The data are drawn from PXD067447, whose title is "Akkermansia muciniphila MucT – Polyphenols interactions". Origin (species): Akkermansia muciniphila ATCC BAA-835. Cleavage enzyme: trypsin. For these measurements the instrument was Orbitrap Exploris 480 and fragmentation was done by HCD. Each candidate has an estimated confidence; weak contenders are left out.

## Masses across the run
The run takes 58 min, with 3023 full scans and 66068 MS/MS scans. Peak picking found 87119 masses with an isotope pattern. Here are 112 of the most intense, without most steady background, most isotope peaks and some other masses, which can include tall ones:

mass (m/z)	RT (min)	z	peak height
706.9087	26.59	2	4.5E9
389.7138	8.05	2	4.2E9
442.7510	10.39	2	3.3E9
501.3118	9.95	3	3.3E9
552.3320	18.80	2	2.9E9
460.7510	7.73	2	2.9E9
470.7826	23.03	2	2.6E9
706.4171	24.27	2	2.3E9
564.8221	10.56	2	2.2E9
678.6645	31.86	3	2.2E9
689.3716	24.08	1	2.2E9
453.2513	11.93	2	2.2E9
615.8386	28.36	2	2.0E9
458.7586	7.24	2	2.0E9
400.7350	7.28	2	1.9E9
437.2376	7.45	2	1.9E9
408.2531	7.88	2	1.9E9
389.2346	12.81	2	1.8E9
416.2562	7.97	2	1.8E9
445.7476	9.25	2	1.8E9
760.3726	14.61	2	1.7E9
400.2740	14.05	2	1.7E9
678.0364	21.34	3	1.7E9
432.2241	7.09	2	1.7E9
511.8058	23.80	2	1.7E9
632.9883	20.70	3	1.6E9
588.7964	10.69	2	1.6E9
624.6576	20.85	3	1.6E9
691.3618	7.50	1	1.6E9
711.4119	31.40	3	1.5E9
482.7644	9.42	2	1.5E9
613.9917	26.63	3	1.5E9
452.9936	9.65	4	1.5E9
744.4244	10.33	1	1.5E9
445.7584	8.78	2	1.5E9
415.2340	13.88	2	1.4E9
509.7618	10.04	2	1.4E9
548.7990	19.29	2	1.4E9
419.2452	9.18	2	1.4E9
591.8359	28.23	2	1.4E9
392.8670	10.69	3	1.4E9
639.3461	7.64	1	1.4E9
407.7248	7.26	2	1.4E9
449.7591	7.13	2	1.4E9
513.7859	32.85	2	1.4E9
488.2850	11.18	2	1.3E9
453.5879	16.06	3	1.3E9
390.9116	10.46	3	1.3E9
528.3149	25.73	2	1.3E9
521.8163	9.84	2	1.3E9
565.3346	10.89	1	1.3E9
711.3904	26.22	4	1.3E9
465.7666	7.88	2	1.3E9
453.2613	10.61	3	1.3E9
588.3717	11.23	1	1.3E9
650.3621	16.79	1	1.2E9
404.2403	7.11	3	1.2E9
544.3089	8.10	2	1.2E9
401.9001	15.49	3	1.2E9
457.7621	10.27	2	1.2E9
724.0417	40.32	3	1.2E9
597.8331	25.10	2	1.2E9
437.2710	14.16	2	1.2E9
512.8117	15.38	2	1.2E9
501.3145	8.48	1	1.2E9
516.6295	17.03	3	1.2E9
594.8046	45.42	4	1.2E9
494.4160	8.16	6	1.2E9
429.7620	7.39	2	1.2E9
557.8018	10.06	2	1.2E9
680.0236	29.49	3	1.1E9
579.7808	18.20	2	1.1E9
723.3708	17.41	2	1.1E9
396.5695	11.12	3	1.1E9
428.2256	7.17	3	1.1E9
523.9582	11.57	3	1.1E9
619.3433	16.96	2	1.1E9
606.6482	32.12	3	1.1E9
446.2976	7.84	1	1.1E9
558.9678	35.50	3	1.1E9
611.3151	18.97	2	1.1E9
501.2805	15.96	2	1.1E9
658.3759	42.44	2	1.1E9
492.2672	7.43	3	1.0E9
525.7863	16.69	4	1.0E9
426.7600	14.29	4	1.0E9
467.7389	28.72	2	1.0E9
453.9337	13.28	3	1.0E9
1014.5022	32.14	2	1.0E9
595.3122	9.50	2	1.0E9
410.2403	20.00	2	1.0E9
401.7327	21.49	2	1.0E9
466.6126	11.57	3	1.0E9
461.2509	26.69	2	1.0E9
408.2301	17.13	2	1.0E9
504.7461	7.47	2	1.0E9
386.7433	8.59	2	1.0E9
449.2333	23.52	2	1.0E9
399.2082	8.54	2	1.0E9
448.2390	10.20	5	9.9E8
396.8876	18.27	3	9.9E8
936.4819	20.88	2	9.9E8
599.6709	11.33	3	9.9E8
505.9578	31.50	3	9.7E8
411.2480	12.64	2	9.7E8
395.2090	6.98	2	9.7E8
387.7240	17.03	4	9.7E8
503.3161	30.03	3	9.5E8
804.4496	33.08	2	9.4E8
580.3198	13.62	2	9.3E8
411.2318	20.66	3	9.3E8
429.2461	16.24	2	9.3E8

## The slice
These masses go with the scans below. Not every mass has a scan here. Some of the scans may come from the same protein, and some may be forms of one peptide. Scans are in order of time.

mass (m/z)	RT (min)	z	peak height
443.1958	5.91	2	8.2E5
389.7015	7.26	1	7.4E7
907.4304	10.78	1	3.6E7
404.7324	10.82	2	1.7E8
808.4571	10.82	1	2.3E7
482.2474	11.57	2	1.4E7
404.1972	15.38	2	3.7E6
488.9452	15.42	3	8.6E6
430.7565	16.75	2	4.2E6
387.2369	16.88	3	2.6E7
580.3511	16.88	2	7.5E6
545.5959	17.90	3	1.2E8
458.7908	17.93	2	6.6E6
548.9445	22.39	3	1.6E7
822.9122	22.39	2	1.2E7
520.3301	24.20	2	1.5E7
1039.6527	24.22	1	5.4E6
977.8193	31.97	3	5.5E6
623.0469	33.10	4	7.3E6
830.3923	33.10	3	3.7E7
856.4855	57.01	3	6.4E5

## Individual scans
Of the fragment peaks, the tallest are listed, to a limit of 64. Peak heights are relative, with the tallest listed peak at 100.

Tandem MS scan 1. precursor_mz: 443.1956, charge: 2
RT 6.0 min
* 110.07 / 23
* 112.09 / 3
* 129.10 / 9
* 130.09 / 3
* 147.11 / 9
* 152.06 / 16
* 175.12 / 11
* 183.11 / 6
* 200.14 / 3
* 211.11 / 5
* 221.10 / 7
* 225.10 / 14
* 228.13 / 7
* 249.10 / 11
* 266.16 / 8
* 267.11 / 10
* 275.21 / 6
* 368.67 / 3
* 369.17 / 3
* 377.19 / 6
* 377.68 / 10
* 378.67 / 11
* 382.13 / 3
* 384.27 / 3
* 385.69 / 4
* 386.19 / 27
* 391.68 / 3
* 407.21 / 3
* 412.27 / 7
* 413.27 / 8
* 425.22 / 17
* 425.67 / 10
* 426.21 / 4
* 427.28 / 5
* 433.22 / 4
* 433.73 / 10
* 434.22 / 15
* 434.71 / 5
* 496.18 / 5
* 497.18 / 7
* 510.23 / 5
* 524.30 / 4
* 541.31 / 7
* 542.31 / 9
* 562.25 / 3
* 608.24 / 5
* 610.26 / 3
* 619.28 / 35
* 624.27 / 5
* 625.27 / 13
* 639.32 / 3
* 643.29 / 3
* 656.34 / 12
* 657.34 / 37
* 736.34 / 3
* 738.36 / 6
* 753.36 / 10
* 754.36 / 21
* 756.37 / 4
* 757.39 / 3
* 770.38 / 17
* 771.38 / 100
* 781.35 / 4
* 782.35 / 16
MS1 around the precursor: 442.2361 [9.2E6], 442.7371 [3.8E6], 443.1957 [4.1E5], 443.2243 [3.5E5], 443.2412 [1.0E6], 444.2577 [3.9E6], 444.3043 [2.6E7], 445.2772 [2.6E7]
Candidate: EHGENGSR, probability 0.95
Assigned peaks: [(110.07, "imm H"), (112.09, "imm R-NH3"), (175.12, "y1"), (249.10, "b2-H2O"), (267.11, "b2"), (378.67, "y7++"), (433.22, "y4"), (619.28, "y6")]
Looks chimeric with: INDEHKK (2+, m/z 442.24): y1 147.11, b2 228.13, y2 275.21, y3 412.27, y4 541.31, y5 656.34, y6 770.38

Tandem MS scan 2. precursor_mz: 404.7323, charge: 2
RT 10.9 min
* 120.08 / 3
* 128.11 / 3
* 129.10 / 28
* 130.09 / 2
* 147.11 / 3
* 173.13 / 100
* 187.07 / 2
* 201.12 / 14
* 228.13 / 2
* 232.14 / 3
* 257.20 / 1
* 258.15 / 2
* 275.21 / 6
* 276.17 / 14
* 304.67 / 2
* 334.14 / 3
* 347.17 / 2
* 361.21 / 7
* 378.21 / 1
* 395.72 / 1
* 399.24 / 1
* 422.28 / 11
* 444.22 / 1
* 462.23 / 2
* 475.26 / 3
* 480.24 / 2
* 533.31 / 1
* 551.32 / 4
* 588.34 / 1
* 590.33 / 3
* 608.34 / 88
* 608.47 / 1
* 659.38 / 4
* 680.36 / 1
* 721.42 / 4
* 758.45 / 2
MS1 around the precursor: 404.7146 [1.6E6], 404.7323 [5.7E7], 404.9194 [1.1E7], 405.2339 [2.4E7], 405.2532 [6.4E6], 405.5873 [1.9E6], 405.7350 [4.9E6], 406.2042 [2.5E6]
Candidate: SLGEFKK, probability 0.99
Assigned peaks: [(120.08, "imm F"), (129.10, "y1-H2O"), (130.09, "y1-NH3"), (147.11, "y1"), (173.13, "a2"), (187.07, "GE internal"), (201.12, "b2"), (257.20, "y2-H2O"), (258.15, "b3"), (275.21, "y2"), (276.17, "FK internal"), (304.67, "y5++"), (334.14, "GEF internal"), (361.21, "y6++"), (395.72, "prec-H2O++"), (422.28, "y3"), (462.23, "GEFK internal"), (533.31, "y4-H2O"), (551.32, "y4"), (590.33, "y5-H2O"), (608.34, "y5"), (721.42, "y6")]
Looks chimeric with: KVQVVALKDGR (3+, m/z 404.92): y2 232.14, y3 347.17, y4 475.26, y6 659.38, y7 758.45

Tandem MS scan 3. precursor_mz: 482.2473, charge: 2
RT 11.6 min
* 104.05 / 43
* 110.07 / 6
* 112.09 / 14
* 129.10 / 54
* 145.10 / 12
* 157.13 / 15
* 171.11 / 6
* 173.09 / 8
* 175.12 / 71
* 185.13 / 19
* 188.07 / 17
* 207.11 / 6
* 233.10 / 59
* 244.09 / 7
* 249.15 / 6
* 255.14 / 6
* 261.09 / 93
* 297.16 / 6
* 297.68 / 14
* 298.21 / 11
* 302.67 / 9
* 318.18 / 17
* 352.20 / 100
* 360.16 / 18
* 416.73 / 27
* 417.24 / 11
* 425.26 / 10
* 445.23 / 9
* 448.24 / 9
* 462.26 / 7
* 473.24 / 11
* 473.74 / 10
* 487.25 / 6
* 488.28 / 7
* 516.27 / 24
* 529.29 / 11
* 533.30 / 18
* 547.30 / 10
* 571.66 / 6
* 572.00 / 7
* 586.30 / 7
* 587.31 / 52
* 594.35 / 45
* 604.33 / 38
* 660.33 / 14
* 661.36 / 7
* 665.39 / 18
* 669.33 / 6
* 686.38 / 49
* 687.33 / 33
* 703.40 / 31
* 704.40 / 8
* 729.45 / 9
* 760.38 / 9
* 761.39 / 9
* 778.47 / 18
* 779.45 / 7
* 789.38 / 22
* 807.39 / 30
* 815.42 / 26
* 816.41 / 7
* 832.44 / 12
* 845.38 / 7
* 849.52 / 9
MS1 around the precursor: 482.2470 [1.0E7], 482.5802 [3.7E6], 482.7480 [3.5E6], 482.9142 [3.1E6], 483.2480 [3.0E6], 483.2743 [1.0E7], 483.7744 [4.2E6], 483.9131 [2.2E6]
Candidate: MEVAAMRR, probability 0.99
Assigned peaks: [(104.05, "imm M"), (112.09, "imm R-NH3"), (171.11, "VA internal"), (175.12, "y1"), (233.10, "a2"), (261.09, "b2"), (302.67, "y5++"), (352.20, "y6++"), (360.16, "b3"), (416.73, "y7++"), (445.23, "y3-NH3"), (462.26, "y3"), (473.24, "prec-H2O++"), (473.74, "prec-NH3++"), (516.27, "y4-NH3"), (533.30, "y4"), (587.31, "y5-NH3"), (604.33, "y5"), (686.38, "y6-NH3"), (703.40, "y6"), (789.38, "b7"), (815.42, "y7-NH3"), (832.44, "y7")]
Looks chimeric with: TADKAEAVGDAVKNG (3+, m/z 482.58): b2 173.09, y3 318.18, b5 487.25, y7 660.33, b7 687.33

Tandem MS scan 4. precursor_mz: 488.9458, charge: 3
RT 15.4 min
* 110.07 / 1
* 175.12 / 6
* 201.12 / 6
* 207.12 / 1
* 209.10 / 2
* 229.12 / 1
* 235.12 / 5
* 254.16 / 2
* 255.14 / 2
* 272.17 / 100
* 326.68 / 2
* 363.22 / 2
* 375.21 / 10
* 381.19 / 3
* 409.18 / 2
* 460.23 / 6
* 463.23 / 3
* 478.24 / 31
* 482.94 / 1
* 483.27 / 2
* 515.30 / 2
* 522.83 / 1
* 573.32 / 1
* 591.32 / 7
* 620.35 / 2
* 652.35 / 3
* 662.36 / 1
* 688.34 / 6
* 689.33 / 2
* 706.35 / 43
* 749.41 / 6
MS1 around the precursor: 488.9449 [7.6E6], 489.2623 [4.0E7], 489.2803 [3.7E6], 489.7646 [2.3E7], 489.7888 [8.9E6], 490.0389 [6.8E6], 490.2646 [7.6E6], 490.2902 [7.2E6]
Candidate: HAPDRRPFLLSR, probability 0.90
Assigned peaks: [(110.07, "imm H"), (175.12, "y1"), (209.10, "b2"), (482.94, "prec-H2O+++"), (483.27, "prec-NH3+++"), (522.83, "y8++"), (620.35, "y10-NH3++")]

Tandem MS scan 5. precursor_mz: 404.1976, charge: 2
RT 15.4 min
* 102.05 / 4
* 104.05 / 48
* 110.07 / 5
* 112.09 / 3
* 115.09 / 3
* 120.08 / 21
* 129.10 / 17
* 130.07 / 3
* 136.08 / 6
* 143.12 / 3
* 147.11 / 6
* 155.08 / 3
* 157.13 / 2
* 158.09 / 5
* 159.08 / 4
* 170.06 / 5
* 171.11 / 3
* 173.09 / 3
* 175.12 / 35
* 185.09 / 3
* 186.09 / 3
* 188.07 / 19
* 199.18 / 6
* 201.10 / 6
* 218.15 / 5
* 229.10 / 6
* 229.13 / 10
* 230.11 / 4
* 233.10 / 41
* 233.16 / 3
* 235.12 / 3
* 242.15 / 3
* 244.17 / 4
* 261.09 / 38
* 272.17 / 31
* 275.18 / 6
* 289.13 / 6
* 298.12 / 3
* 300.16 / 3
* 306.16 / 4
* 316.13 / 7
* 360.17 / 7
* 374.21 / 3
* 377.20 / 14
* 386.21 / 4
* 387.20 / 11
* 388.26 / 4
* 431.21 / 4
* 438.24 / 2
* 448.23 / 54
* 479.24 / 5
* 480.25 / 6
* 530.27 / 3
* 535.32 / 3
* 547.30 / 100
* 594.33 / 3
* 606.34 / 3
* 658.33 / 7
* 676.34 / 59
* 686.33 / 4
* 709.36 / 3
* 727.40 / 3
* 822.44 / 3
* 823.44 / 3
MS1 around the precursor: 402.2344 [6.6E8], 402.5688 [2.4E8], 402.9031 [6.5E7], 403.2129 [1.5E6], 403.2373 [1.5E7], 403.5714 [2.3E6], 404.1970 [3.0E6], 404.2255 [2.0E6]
Compared with scan 3, this peptide measures about 156.10 Da lighter. Shared peaks include scan 3's b2 and y1. Shifted by that mass: that scan's y3 to 306.16 (y2 here), y4 to 377.20 (y3 here), y5 to 448.23 (y4 here), y6 to 547.30 (y5 here), y7 to 676.34 (y6 here).
Candidate: MEVAAMR, probability 0.99
Assigned peaks: [(102.05, "imm E"), (104.05, "imm M"), (112.09, "imm R-NH3"), (143.12, "VA-CO internal"), (158.09, "y1-NH3"), (171.11, "VA internal"), (175.12, "y1"), (233.10, "a2"), (242.15, "VAA internal"), (261.09, "b2"), (289.13, "y2-NH3"), (306.16, "y2"), (377.20, "y3"), (431.21, "y4-NH3"), (448.23, "y4"), (530.27, "y5-NH3"), (547.30, "y5"), (658.33, "y6-H2O"), (676.34, "y6")]

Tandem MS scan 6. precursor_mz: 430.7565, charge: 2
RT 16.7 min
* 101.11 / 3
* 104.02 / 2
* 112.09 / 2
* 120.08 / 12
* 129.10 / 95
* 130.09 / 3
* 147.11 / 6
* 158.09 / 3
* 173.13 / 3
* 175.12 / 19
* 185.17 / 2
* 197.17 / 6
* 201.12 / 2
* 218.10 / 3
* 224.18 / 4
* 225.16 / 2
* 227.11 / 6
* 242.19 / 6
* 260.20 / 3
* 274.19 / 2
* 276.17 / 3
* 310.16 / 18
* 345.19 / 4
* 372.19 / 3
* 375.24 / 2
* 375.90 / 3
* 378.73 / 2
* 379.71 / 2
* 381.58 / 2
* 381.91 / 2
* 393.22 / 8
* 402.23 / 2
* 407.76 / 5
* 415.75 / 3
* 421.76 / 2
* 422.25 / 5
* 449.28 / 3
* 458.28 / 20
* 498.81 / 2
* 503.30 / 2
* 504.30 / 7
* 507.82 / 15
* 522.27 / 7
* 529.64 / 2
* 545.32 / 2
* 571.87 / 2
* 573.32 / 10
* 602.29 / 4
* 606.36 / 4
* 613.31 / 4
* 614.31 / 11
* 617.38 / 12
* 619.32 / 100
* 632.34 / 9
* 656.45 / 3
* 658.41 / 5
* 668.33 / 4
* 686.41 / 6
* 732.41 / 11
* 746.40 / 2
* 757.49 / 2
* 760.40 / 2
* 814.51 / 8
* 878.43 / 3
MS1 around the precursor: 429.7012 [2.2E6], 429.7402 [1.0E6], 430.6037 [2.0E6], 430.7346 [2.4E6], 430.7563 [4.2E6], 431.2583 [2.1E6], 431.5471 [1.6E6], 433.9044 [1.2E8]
Candidate: KLPEFAR, probability 0.90
Assigned peaks: [(101.11, "a1"), (112.09, "imm R-NH3"), (120.08, "imm F"), (158.09, "y1-NH3"), (175.12, "y1"), (224.18, "b2-H2O"), (225.16, "b2-NH3"), (242.19, "b2"), (310.16, "y5++"), (393.22, "y3"), (522.27, "y4"), (602.29, "y5-NH3"), (619.32, "y5"), (732.41, "y6")]
Looks chimeric with: SRICIIR (2+, m/z 430.76): y4 504.30, b5 573.32, y5 617.38, b6 686.41

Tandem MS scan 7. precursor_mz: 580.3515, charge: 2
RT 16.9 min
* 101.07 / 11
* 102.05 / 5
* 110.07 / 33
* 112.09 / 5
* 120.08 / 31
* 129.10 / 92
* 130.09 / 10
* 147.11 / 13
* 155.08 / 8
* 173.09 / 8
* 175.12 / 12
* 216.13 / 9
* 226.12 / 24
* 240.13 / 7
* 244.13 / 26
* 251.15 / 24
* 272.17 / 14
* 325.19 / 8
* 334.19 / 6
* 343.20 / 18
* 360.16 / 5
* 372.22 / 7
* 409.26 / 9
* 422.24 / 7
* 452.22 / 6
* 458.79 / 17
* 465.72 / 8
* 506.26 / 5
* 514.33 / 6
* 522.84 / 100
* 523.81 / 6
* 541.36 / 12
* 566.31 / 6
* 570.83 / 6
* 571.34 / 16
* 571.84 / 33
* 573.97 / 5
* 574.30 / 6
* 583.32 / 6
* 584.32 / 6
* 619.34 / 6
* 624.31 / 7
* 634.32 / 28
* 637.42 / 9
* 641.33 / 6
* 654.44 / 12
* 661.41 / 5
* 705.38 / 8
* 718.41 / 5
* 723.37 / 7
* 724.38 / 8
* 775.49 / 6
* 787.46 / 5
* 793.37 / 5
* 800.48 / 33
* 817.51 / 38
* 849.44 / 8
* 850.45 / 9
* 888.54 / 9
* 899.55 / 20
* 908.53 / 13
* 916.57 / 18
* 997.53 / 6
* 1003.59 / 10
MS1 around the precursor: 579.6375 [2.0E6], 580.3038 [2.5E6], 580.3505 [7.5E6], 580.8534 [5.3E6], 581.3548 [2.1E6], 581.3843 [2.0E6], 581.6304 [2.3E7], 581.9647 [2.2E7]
Candidate: DKVYLLRPR, probability 0.99
Assigned peaks: [(112.09, "imm R-NH3"), (175.12, "y1"), (216.13, "a2"), (226.12, "b2-H2O"), (244.13, "b2"), (272.17, "y2"), (325.19, "b3-H2O"), (343.20, "b3"), (409.26, "y6++"), (458.79, "y7++"), (506.26, "b4"), (514.33, "y8-NH3++"), (522.84, "y8++"), (541.36, "y4"), (571.34, "prec-H2O++"), (571.84, "prec-NH3++"), (619.34, "b5"), (637.42, "y5-NH3"), (654.44, "y5"), (800.48, "y6-NH3"), (817.51, "y6"), (888.54, "b7"), (899.55, "y7-NH3"), (916.57, "y7")]

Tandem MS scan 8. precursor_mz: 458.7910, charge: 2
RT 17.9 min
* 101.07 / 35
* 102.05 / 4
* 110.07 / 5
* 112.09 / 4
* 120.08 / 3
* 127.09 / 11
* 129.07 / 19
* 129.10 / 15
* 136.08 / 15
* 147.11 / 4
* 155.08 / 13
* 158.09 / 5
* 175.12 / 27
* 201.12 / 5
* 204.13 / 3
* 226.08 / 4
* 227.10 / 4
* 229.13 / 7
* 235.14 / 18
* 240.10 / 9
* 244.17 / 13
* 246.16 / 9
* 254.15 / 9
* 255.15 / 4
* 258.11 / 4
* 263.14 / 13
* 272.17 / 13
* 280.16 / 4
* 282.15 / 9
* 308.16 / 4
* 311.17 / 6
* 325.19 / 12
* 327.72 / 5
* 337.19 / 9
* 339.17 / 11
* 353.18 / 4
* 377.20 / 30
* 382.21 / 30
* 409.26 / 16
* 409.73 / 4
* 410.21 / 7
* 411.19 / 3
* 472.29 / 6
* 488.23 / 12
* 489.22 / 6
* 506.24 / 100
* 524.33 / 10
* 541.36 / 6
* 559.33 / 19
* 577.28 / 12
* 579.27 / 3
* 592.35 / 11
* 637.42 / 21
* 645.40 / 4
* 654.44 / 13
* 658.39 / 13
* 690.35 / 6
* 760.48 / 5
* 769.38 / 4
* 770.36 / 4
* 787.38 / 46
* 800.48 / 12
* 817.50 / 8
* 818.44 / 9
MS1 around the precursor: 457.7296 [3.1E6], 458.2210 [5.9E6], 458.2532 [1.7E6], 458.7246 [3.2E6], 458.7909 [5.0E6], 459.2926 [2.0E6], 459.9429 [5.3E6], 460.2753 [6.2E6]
Relative to scan 7, the neutral mass is about 243.12 Da lighter. Recurring here: that scan's y1, y2, y4, y5, y6 and y6++. Shifted by that mass: scan 7's b4 to 263.14 (b2 here), b7 to 645.40 (b5 here).
Candidate: VYLLRPR, probability 0.99
Assigned peaks: [(112.09, "imm R-NH3"), (136.08, "imm Y"), (158.09, "y1-NH3"), (175.12, "y1"), (235.14, "a2"), (255.15, "y2-NH3"), (263.14, "b2"), (272.17, "y2"), (327.72, "y5++"), (409.26, "y6++"), (524.33, "y4-NH3"), (541.36, "y4"), (637.42, "y5-NH3"), (645.40, "b5"), (654.44, "y5"), (800.48, "y6-NH3"), (817.50, "y6")]

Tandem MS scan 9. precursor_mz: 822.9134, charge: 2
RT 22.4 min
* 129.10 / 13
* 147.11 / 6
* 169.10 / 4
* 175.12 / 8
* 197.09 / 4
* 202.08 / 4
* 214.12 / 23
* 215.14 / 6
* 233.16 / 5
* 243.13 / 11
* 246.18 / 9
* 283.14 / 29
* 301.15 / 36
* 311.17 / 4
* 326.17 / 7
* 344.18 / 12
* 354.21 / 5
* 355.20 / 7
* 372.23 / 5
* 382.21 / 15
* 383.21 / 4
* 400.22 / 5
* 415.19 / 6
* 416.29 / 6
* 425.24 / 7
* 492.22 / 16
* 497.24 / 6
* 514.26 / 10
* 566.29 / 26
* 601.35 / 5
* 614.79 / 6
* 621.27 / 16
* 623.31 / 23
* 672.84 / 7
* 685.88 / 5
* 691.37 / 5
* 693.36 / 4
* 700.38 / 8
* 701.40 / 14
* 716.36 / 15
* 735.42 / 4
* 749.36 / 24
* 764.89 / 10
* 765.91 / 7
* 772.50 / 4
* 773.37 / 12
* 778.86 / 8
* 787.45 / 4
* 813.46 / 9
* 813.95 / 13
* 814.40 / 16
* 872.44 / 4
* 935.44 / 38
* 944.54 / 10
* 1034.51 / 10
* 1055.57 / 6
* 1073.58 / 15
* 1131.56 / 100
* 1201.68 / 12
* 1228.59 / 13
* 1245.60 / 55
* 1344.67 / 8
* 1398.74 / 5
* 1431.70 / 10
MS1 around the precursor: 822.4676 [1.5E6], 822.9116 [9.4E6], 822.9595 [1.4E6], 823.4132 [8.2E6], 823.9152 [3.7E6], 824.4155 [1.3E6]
Candidate: VNSVNPVWKEGMER, probability 0.99
Assigned peaks: [(175.12, "y1"), (197.09, "b2-NH3"), (202.08, "NS internal"), (214.12, "b2"), (283.14, "b3-H2O"), (301.15, "b3"), (311.17, "VNP internal"), (372.23, "a4"), (382.21, "b4-H2O"), (383.21, "PVW internal"), (400.22, "b4"), (415.19, "NSVN internal"), (492.22, "y4"), (497.24, "b5-NH3"), (514.26, "b5"), (566.29, "y9++"), (614.79, "y10-NH3++"), (621.27, "y5"), (623.31, "y10++"), (672.84, "y11++"), (693.36, "b7-NH3"), (716.36, "y12++"), (749.36, "y6"), (773.37, "y13++"), (814.40, "prec-NH3++"), (935.44, "y7"), (1034.51, "y8"), (1131.56, "y9"), (1228.59, "y10-NH3"), (1245.60, "y10"), (1344.67, "y11"), (1431.70, "y12")]

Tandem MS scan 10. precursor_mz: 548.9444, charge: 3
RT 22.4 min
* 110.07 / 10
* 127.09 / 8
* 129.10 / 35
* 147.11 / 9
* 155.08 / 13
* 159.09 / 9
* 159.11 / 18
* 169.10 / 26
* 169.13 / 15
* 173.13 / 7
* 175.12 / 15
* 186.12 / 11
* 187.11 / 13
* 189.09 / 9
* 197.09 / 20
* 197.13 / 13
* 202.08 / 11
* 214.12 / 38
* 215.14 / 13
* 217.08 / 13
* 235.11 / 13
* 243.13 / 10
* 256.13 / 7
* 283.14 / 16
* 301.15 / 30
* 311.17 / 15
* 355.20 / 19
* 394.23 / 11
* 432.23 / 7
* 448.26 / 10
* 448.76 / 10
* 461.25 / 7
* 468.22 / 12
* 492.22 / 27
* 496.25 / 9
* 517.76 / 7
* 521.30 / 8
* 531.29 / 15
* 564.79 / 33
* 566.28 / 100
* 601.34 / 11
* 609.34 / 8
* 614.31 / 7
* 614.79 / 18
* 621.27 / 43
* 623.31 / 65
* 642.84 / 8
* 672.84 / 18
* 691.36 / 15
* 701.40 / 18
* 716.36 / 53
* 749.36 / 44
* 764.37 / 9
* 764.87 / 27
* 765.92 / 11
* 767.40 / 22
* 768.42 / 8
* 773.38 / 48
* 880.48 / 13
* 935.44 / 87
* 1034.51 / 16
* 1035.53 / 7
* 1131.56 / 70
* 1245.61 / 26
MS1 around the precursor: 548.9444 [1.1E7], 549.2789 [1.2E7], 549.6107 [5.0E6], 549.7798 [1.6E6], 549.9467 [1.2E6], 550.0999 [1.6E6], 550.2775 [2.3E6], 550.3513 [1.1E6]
The same neutral mass as scan 9, in a different charge state and at about the same time. The peaks in common include that scan's y8, y9, y9++, y10, y10++, y11++, y12++ and y13++.
Candidate: VNSVNPVWKEGMER, probability 0.99
Assigned peaks: [(159.09, "imm W"), (159.11, "SV-CO internal"), (169.10, "SV-H2O internal"), (169.13, "PV-CO internal"), (175.12, "y1"), (186.12, "a2"), (187.11, "SV internal"), (197.09, "b2-NH3"), (197.13, "PV internal"), (202.08, "NS internal"), (214.12, "b2"), (283.14, "b3-H2O"), (301.15, "b3"), (311.17, "VNP internal"), (492.22, "y4"), (496.25, "b5-H2O"), (517.76, "y8++"), (566.28, "y9++"), (614.79, "y10-NH3++"), (621.27, "y5"), (623.31, "y10++"), (672.84, "y11++"), (716.36, "y12++"), (749.36, "y6"), (764.37, "y13-H2O++"), (764.87, "y13-NH3++"), (773.38, "y13++"), (935.44, "y7"), (1034.51, "y8"), (1131.56, "y9"), (1245.61, "y10")]

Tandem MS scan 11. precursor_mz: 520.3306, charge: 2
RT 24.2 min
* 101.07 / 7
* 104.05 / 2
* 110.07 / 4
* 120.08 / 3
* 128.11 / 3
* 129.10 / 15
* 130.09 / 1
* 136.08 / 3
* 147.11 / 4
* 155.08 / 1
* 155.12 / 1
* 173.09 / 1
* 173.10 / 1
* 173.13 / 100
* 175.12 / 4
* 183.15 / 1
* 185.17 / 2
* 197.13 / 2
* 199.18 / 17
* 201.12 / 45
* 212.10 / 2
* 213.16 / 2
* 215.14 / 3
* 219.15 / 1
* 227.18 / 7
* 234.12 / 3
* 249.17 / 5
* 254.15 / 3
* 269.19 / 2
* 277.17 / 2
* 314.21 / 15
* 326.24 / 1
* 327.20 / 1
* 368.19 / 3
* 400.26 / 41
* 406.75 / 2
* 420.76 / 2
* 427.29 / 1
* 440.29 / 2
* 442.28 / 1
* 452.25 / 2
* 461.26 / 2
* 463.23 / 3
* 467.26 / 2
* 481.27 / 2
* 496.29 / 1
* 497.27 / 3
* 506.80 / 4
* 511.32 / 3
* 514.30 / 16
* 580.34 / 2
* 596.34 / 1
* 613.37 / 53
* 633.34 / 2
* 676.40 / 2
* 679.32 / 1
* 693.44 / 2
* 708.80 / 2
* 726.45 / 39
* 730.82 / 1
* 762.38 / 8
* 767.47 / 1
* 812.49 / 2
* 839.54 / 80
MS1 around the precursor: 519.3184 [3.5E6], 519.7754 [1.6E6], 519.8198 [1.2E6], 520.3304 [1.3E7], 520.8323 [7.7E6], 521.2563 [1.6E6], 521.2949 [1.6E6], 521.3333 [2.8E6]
Candidate: TVLIVNPGVK, probability 0.99
Assigned peaks: [(129.10, "y1-H2O"), (130.09, "y1-NH3"), (147.11, "y1"), (155.08, "PG internal"), (173.13, "a2"), (185.17, "VL-CO internal"), (199.18, "LI-CO internal"), (201.12, "b2"), (212.10, "NP internal"), (213.16, "VL internal"), (227.18, "LI internal"), (254.15, "PGV internal"), (314.21, "b3"), (326.24, "VLI internal"), (327.20, "IVN internal"), (368.19, "VNPG internal"), (400.26, "y4"), (427.29, "b4"), (440.29, "LIVN internal"), (497.27, "y5-NH3"), (514.30, "y5"), (596.34, "y6-NH3"), (613.37, "y6"), (726.45, "y7"), (839.54, "y8")]

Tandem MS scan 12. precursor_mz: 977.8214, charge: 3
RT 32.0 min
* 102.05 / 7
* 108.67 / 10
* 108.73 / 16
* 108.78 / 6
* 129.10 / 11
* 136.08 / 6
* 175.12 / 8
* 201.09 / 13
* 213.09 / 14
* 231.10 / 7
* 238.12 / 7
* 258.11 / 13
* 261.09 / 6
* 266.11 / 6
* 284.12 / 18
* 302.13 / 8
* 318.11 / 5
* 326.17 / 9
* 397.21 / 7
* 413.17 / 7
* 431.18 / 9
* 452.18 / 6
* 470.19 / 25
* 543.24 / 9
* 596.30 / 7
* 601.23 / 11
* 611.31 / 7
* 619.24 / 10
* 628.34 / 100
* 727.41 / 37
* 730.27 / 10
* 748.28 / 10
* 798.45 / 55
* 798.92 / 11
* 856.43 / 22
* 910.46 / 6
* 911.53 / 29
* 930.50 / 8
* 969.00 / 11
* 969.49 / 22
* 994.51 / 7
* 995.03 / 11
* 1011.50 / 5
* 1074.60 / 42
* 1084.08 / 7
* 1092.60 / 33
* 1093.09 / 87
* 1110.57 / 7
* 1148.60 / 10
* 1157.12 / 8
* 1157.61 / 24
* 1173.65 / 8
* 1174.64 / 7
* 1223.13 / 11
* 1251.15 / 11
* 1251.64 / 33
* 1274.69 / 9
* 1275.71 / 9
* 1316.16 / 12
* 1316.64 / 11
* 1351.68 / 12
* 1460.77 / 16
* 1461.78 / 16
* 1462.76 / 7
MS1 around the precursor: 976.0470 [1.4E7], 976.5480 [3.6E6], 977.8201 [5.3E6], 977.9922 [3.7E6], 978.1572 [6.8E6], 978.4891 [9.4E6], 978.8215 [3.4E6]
Candidate: ETAEGMEPVEAAQKGETVYLAVPEQVR, probability 0.99
Assigned peaks: [(102.05, "a1"), (136.08, "imm Y"), (175.12, "y1"), (201.09, "AE internal"), (213.09, "b2-H2O"), (231.10, "b2"), (258.11, "EQ internal"), (261.09, "ME internal"), (284.12, "b3-H2O"), (302.13, "b3"), (318.11, "EGM internal"), (326.17, "EPV internal"), (397.21, "PVEA internal"), (413.17, "b4-H2O"), (431.18, "b4"), (470.19, "b5-H2O"), (596.30, "PVEAAQ internal"), (601.23, "b6-H2O"), (611.31, "y5-NH3"), (619.24, "b6"), (628.34, "y5"), (727.41, "y6"), (730.27, "b7-H2O"), (748.28, "b7"), (798.45, "y7"), (911.53, "y8"), (1074.60, "y9"), (1084.08, "y20-NH3++"), (1148.60, "y21-NH3++"), (1157.12, "y21++"), (1173.65, "y10"), (1460.77, "y13"), (1461.78, "y13 iso1")]

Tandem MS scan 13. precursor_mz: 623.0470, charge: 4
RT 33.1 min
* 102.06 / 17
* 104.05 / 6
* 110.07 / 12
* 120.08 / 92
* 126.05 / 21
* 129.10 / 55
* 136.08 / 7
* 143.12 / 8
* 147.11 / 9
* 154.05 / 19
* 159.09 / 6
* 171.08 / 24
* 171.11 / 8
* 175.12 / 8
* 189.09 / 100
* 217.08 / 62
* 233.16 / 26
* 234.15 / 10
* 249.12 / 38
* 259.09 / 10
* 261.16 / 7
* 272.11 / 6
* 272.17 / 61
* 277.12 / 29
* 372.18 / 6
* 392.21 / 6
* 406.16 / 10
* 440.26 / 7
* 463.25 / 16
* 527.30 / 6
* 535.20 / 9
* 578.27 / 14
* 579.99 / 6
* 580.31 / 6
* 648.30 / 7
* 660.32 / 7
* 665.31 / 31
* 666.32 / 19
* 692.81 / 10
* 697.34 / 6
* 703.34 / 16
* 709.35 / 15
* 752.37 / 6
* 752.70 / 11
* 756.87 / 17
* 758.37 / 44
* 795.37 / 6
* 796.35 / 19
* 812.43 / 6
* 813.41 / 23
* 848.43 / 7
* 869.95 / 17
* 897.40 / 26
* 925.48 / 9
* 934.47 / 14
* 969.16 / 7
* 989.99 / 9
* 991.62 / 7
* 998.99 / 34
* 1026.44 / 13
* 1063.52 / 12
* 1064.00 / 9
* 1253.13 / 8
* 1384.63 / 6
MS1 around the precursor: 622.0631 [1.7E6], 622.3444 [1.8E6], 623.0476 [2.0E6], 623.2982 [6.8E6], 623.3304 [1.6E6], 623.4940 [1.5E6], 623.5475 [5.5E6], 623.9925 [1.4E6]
Candidate: SEFEEELLKTEKETMSDASASK, probability 0.99
Assigned peaks: [(102.06, "imm E"), (104.05, "imm M"), (120.08, "imm F"), (129.10, "y1-H2O"), (147.11, "y1"), (189.09, "a2"), (217.08, "b2"), (234.15, "y2"), (249.12, "EF-CO internal"), (259.09, "EE internal"), (277.12, "EF internal"), (372.18, "EEL internal"), (392.21, "y4"), (406.16, "EFE internal"), (463.25, "y5"), (535.20, "EFEE internal"), (578.27, "y6"), (665.31, "y7"), (666.32, "y18+++"), (692.81, "y13++"), (709.35, "y19+++"), (756.87, "y14++"), (758.37, "y20+++"), (796.35, "y8"), (813.41, "y15++"), (869.95, "y16++"), (897.40, "y9"), (925.48, "y17-H2O++"), (934.47, "y17++"), (989.99, "y18-H2O++"), (998.99, "y18++"), (1026.44, "y10"), (1063.52, "y19++"), (1384.63, "y13")]

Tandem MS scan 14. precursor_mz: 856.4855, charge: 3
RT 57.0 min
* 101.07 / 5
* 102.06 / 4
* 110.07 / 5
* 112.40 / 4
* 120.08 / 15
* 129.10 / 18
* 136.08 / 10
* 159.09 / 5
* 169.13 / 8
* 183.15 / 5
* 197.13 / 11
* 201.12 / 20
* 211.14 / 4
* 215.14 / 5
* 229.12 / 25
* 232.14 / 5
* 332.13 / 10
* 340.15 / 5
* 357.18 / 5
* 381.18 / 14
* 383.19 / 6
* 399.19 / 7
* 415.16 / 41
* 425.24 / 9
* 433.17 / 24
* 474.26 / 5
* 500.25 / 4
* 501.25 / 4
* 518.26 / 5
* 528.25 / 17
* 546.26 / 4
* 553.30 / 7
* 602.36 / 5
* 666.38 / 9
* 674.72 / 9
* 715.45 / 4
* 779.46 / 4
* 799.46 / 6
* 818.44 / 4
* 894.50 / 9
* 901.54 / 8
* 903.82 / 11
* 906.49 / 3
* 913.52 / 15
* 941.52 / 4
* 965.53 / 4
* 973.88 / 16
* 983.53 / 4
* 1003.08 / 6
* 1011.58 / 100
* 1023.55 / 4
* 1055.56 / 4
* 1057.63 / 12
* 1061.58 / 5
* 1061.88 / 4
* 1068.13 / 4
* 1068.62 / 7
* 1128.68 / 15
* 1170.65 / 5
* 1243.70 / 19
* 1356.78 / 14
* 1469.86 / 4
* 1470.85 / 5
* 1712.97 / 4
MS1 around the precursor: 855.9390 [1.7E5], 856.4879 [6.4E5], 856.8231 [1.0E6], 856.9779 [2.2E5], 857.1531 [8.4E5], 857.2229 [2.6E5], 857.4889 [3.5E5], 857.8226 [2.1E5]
Candidate: DLCTIPVLDQLLDAGVSVLKLEGR, probability 0.90
Assigned peaks: [(101.07, "imm Q"), (102.06, "imm E"), (169.13, "PV-CO internal"), (183.15, "IP-CO internal"), (197.13, "PV internal"), (201.12, "a2"), (211.14, "IP internal"), (215.14, "TI internal"), (229.12, "b2"), (232.14, "y2"), (332.13, "b3"), (357.18, "LDQ internal"), (415.16, "b4-H2O"), (425.24, "PVLD internal"), (433.17, "b4"), (474.26, "y4"), (518.26, "a5"), (528.25, "b5-H2O"), (546.26, "b5"), (553.30, "PVLDQ internal"), (602.36, "y5"), (666.38, "PVLDQL internal"), (715.45, "y6"), (799.46, "y15++"), (901.54, "y8"), (913.52, "y17++"), (1003.08, "y19-NH3++"), (1011.58, "y19++"), (1057.63, "y10"), (1068.13, "y20++"), (1128.68, "y11"), (1243.70, "y12"), (1356.78, "y13"), (1469.86, "y14"), (1470.85, "y14 iso1"), (1712.97, "y16")]

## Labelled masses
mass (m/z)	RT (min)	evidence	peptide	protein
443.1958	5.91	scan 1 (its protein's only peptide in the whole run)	EHGENGSR	Biopolymer transporter ExbD (B2UMS2) (rests on one peptide)
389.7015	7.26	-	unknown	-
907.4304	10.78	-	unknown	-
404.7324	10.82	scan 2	SLGEFKK	tatA
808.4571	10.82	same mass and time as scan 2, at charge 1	SLGEFKK	tatA
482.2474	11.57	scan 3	MEVAAMRR	Peptidase U32 (B2URM8)
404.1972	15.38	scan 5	MEVAAMR	Peptidase U32 (B2URM8)
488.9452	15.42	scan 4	HAPDRRPFLLSR	Alpha-glucosidase (B2UN73)
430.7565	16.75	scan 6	KLPEFAR	tatA
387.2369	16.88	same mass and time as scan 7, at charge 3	DKVYLLRPR	Peptidase U32 (B2URM8)
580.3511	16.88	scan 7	DKVYLLRPR	Peptidase U32 (B2URM8)
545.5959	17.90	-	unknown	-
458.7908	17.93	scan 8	VYLLRPR	Peptidase U32 (B2URM8)
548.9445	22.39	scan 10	VNSVNPVWKEGMER	Alpha-glucosidase (B2UN73)
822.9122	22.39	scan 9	VNSVNPVWKEGMER	Alpha-glucosidase (B2UN73)
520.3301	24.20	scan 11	TVLIVNPGVK	Alpha-glucosidase (B2UN73)
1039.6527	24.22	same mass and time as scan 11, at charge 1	TVLIVNPGVK	Alpha-glucosidase (B2UN73)
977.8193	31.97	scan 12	ETAEGMEPVEAAQKGETVYLAVPEQVR	Peptidase U32 (B2URM8)
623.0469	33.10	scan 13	SEFEEELLKTEKETMSDASASK	tatA
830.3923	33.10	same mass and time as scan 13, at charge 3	SEFEEELLKTEKETMSDASASK	tatA
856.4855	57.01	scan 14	DLCTIPVLDQLLDAGVSVLKLEGR	Peptidase U32 (B2URM8)

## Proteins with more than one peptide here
- Scans 2, 6 and 13: 3 peptides of Sec-independent protein translocase protein TatA (tatA, B2UMD4). These scans cover residues 30-36, 41-47 and 50-71 of its 99 residues.
- Scans 3, 5, 7, 8, 12 and 14: 6 peptides of Peptidase U32 (Amuc_1288, B2URM8). These scans cover residues 235-258, 373-407 and 410-418 of its 423 residues.
- Scans 4, 9, 10 and 11: 3 peptides of Alpha-glucosidase (Amuc_1870, B2UN73). These scans cover residues 325-348 and 451-462 of its 798 residues.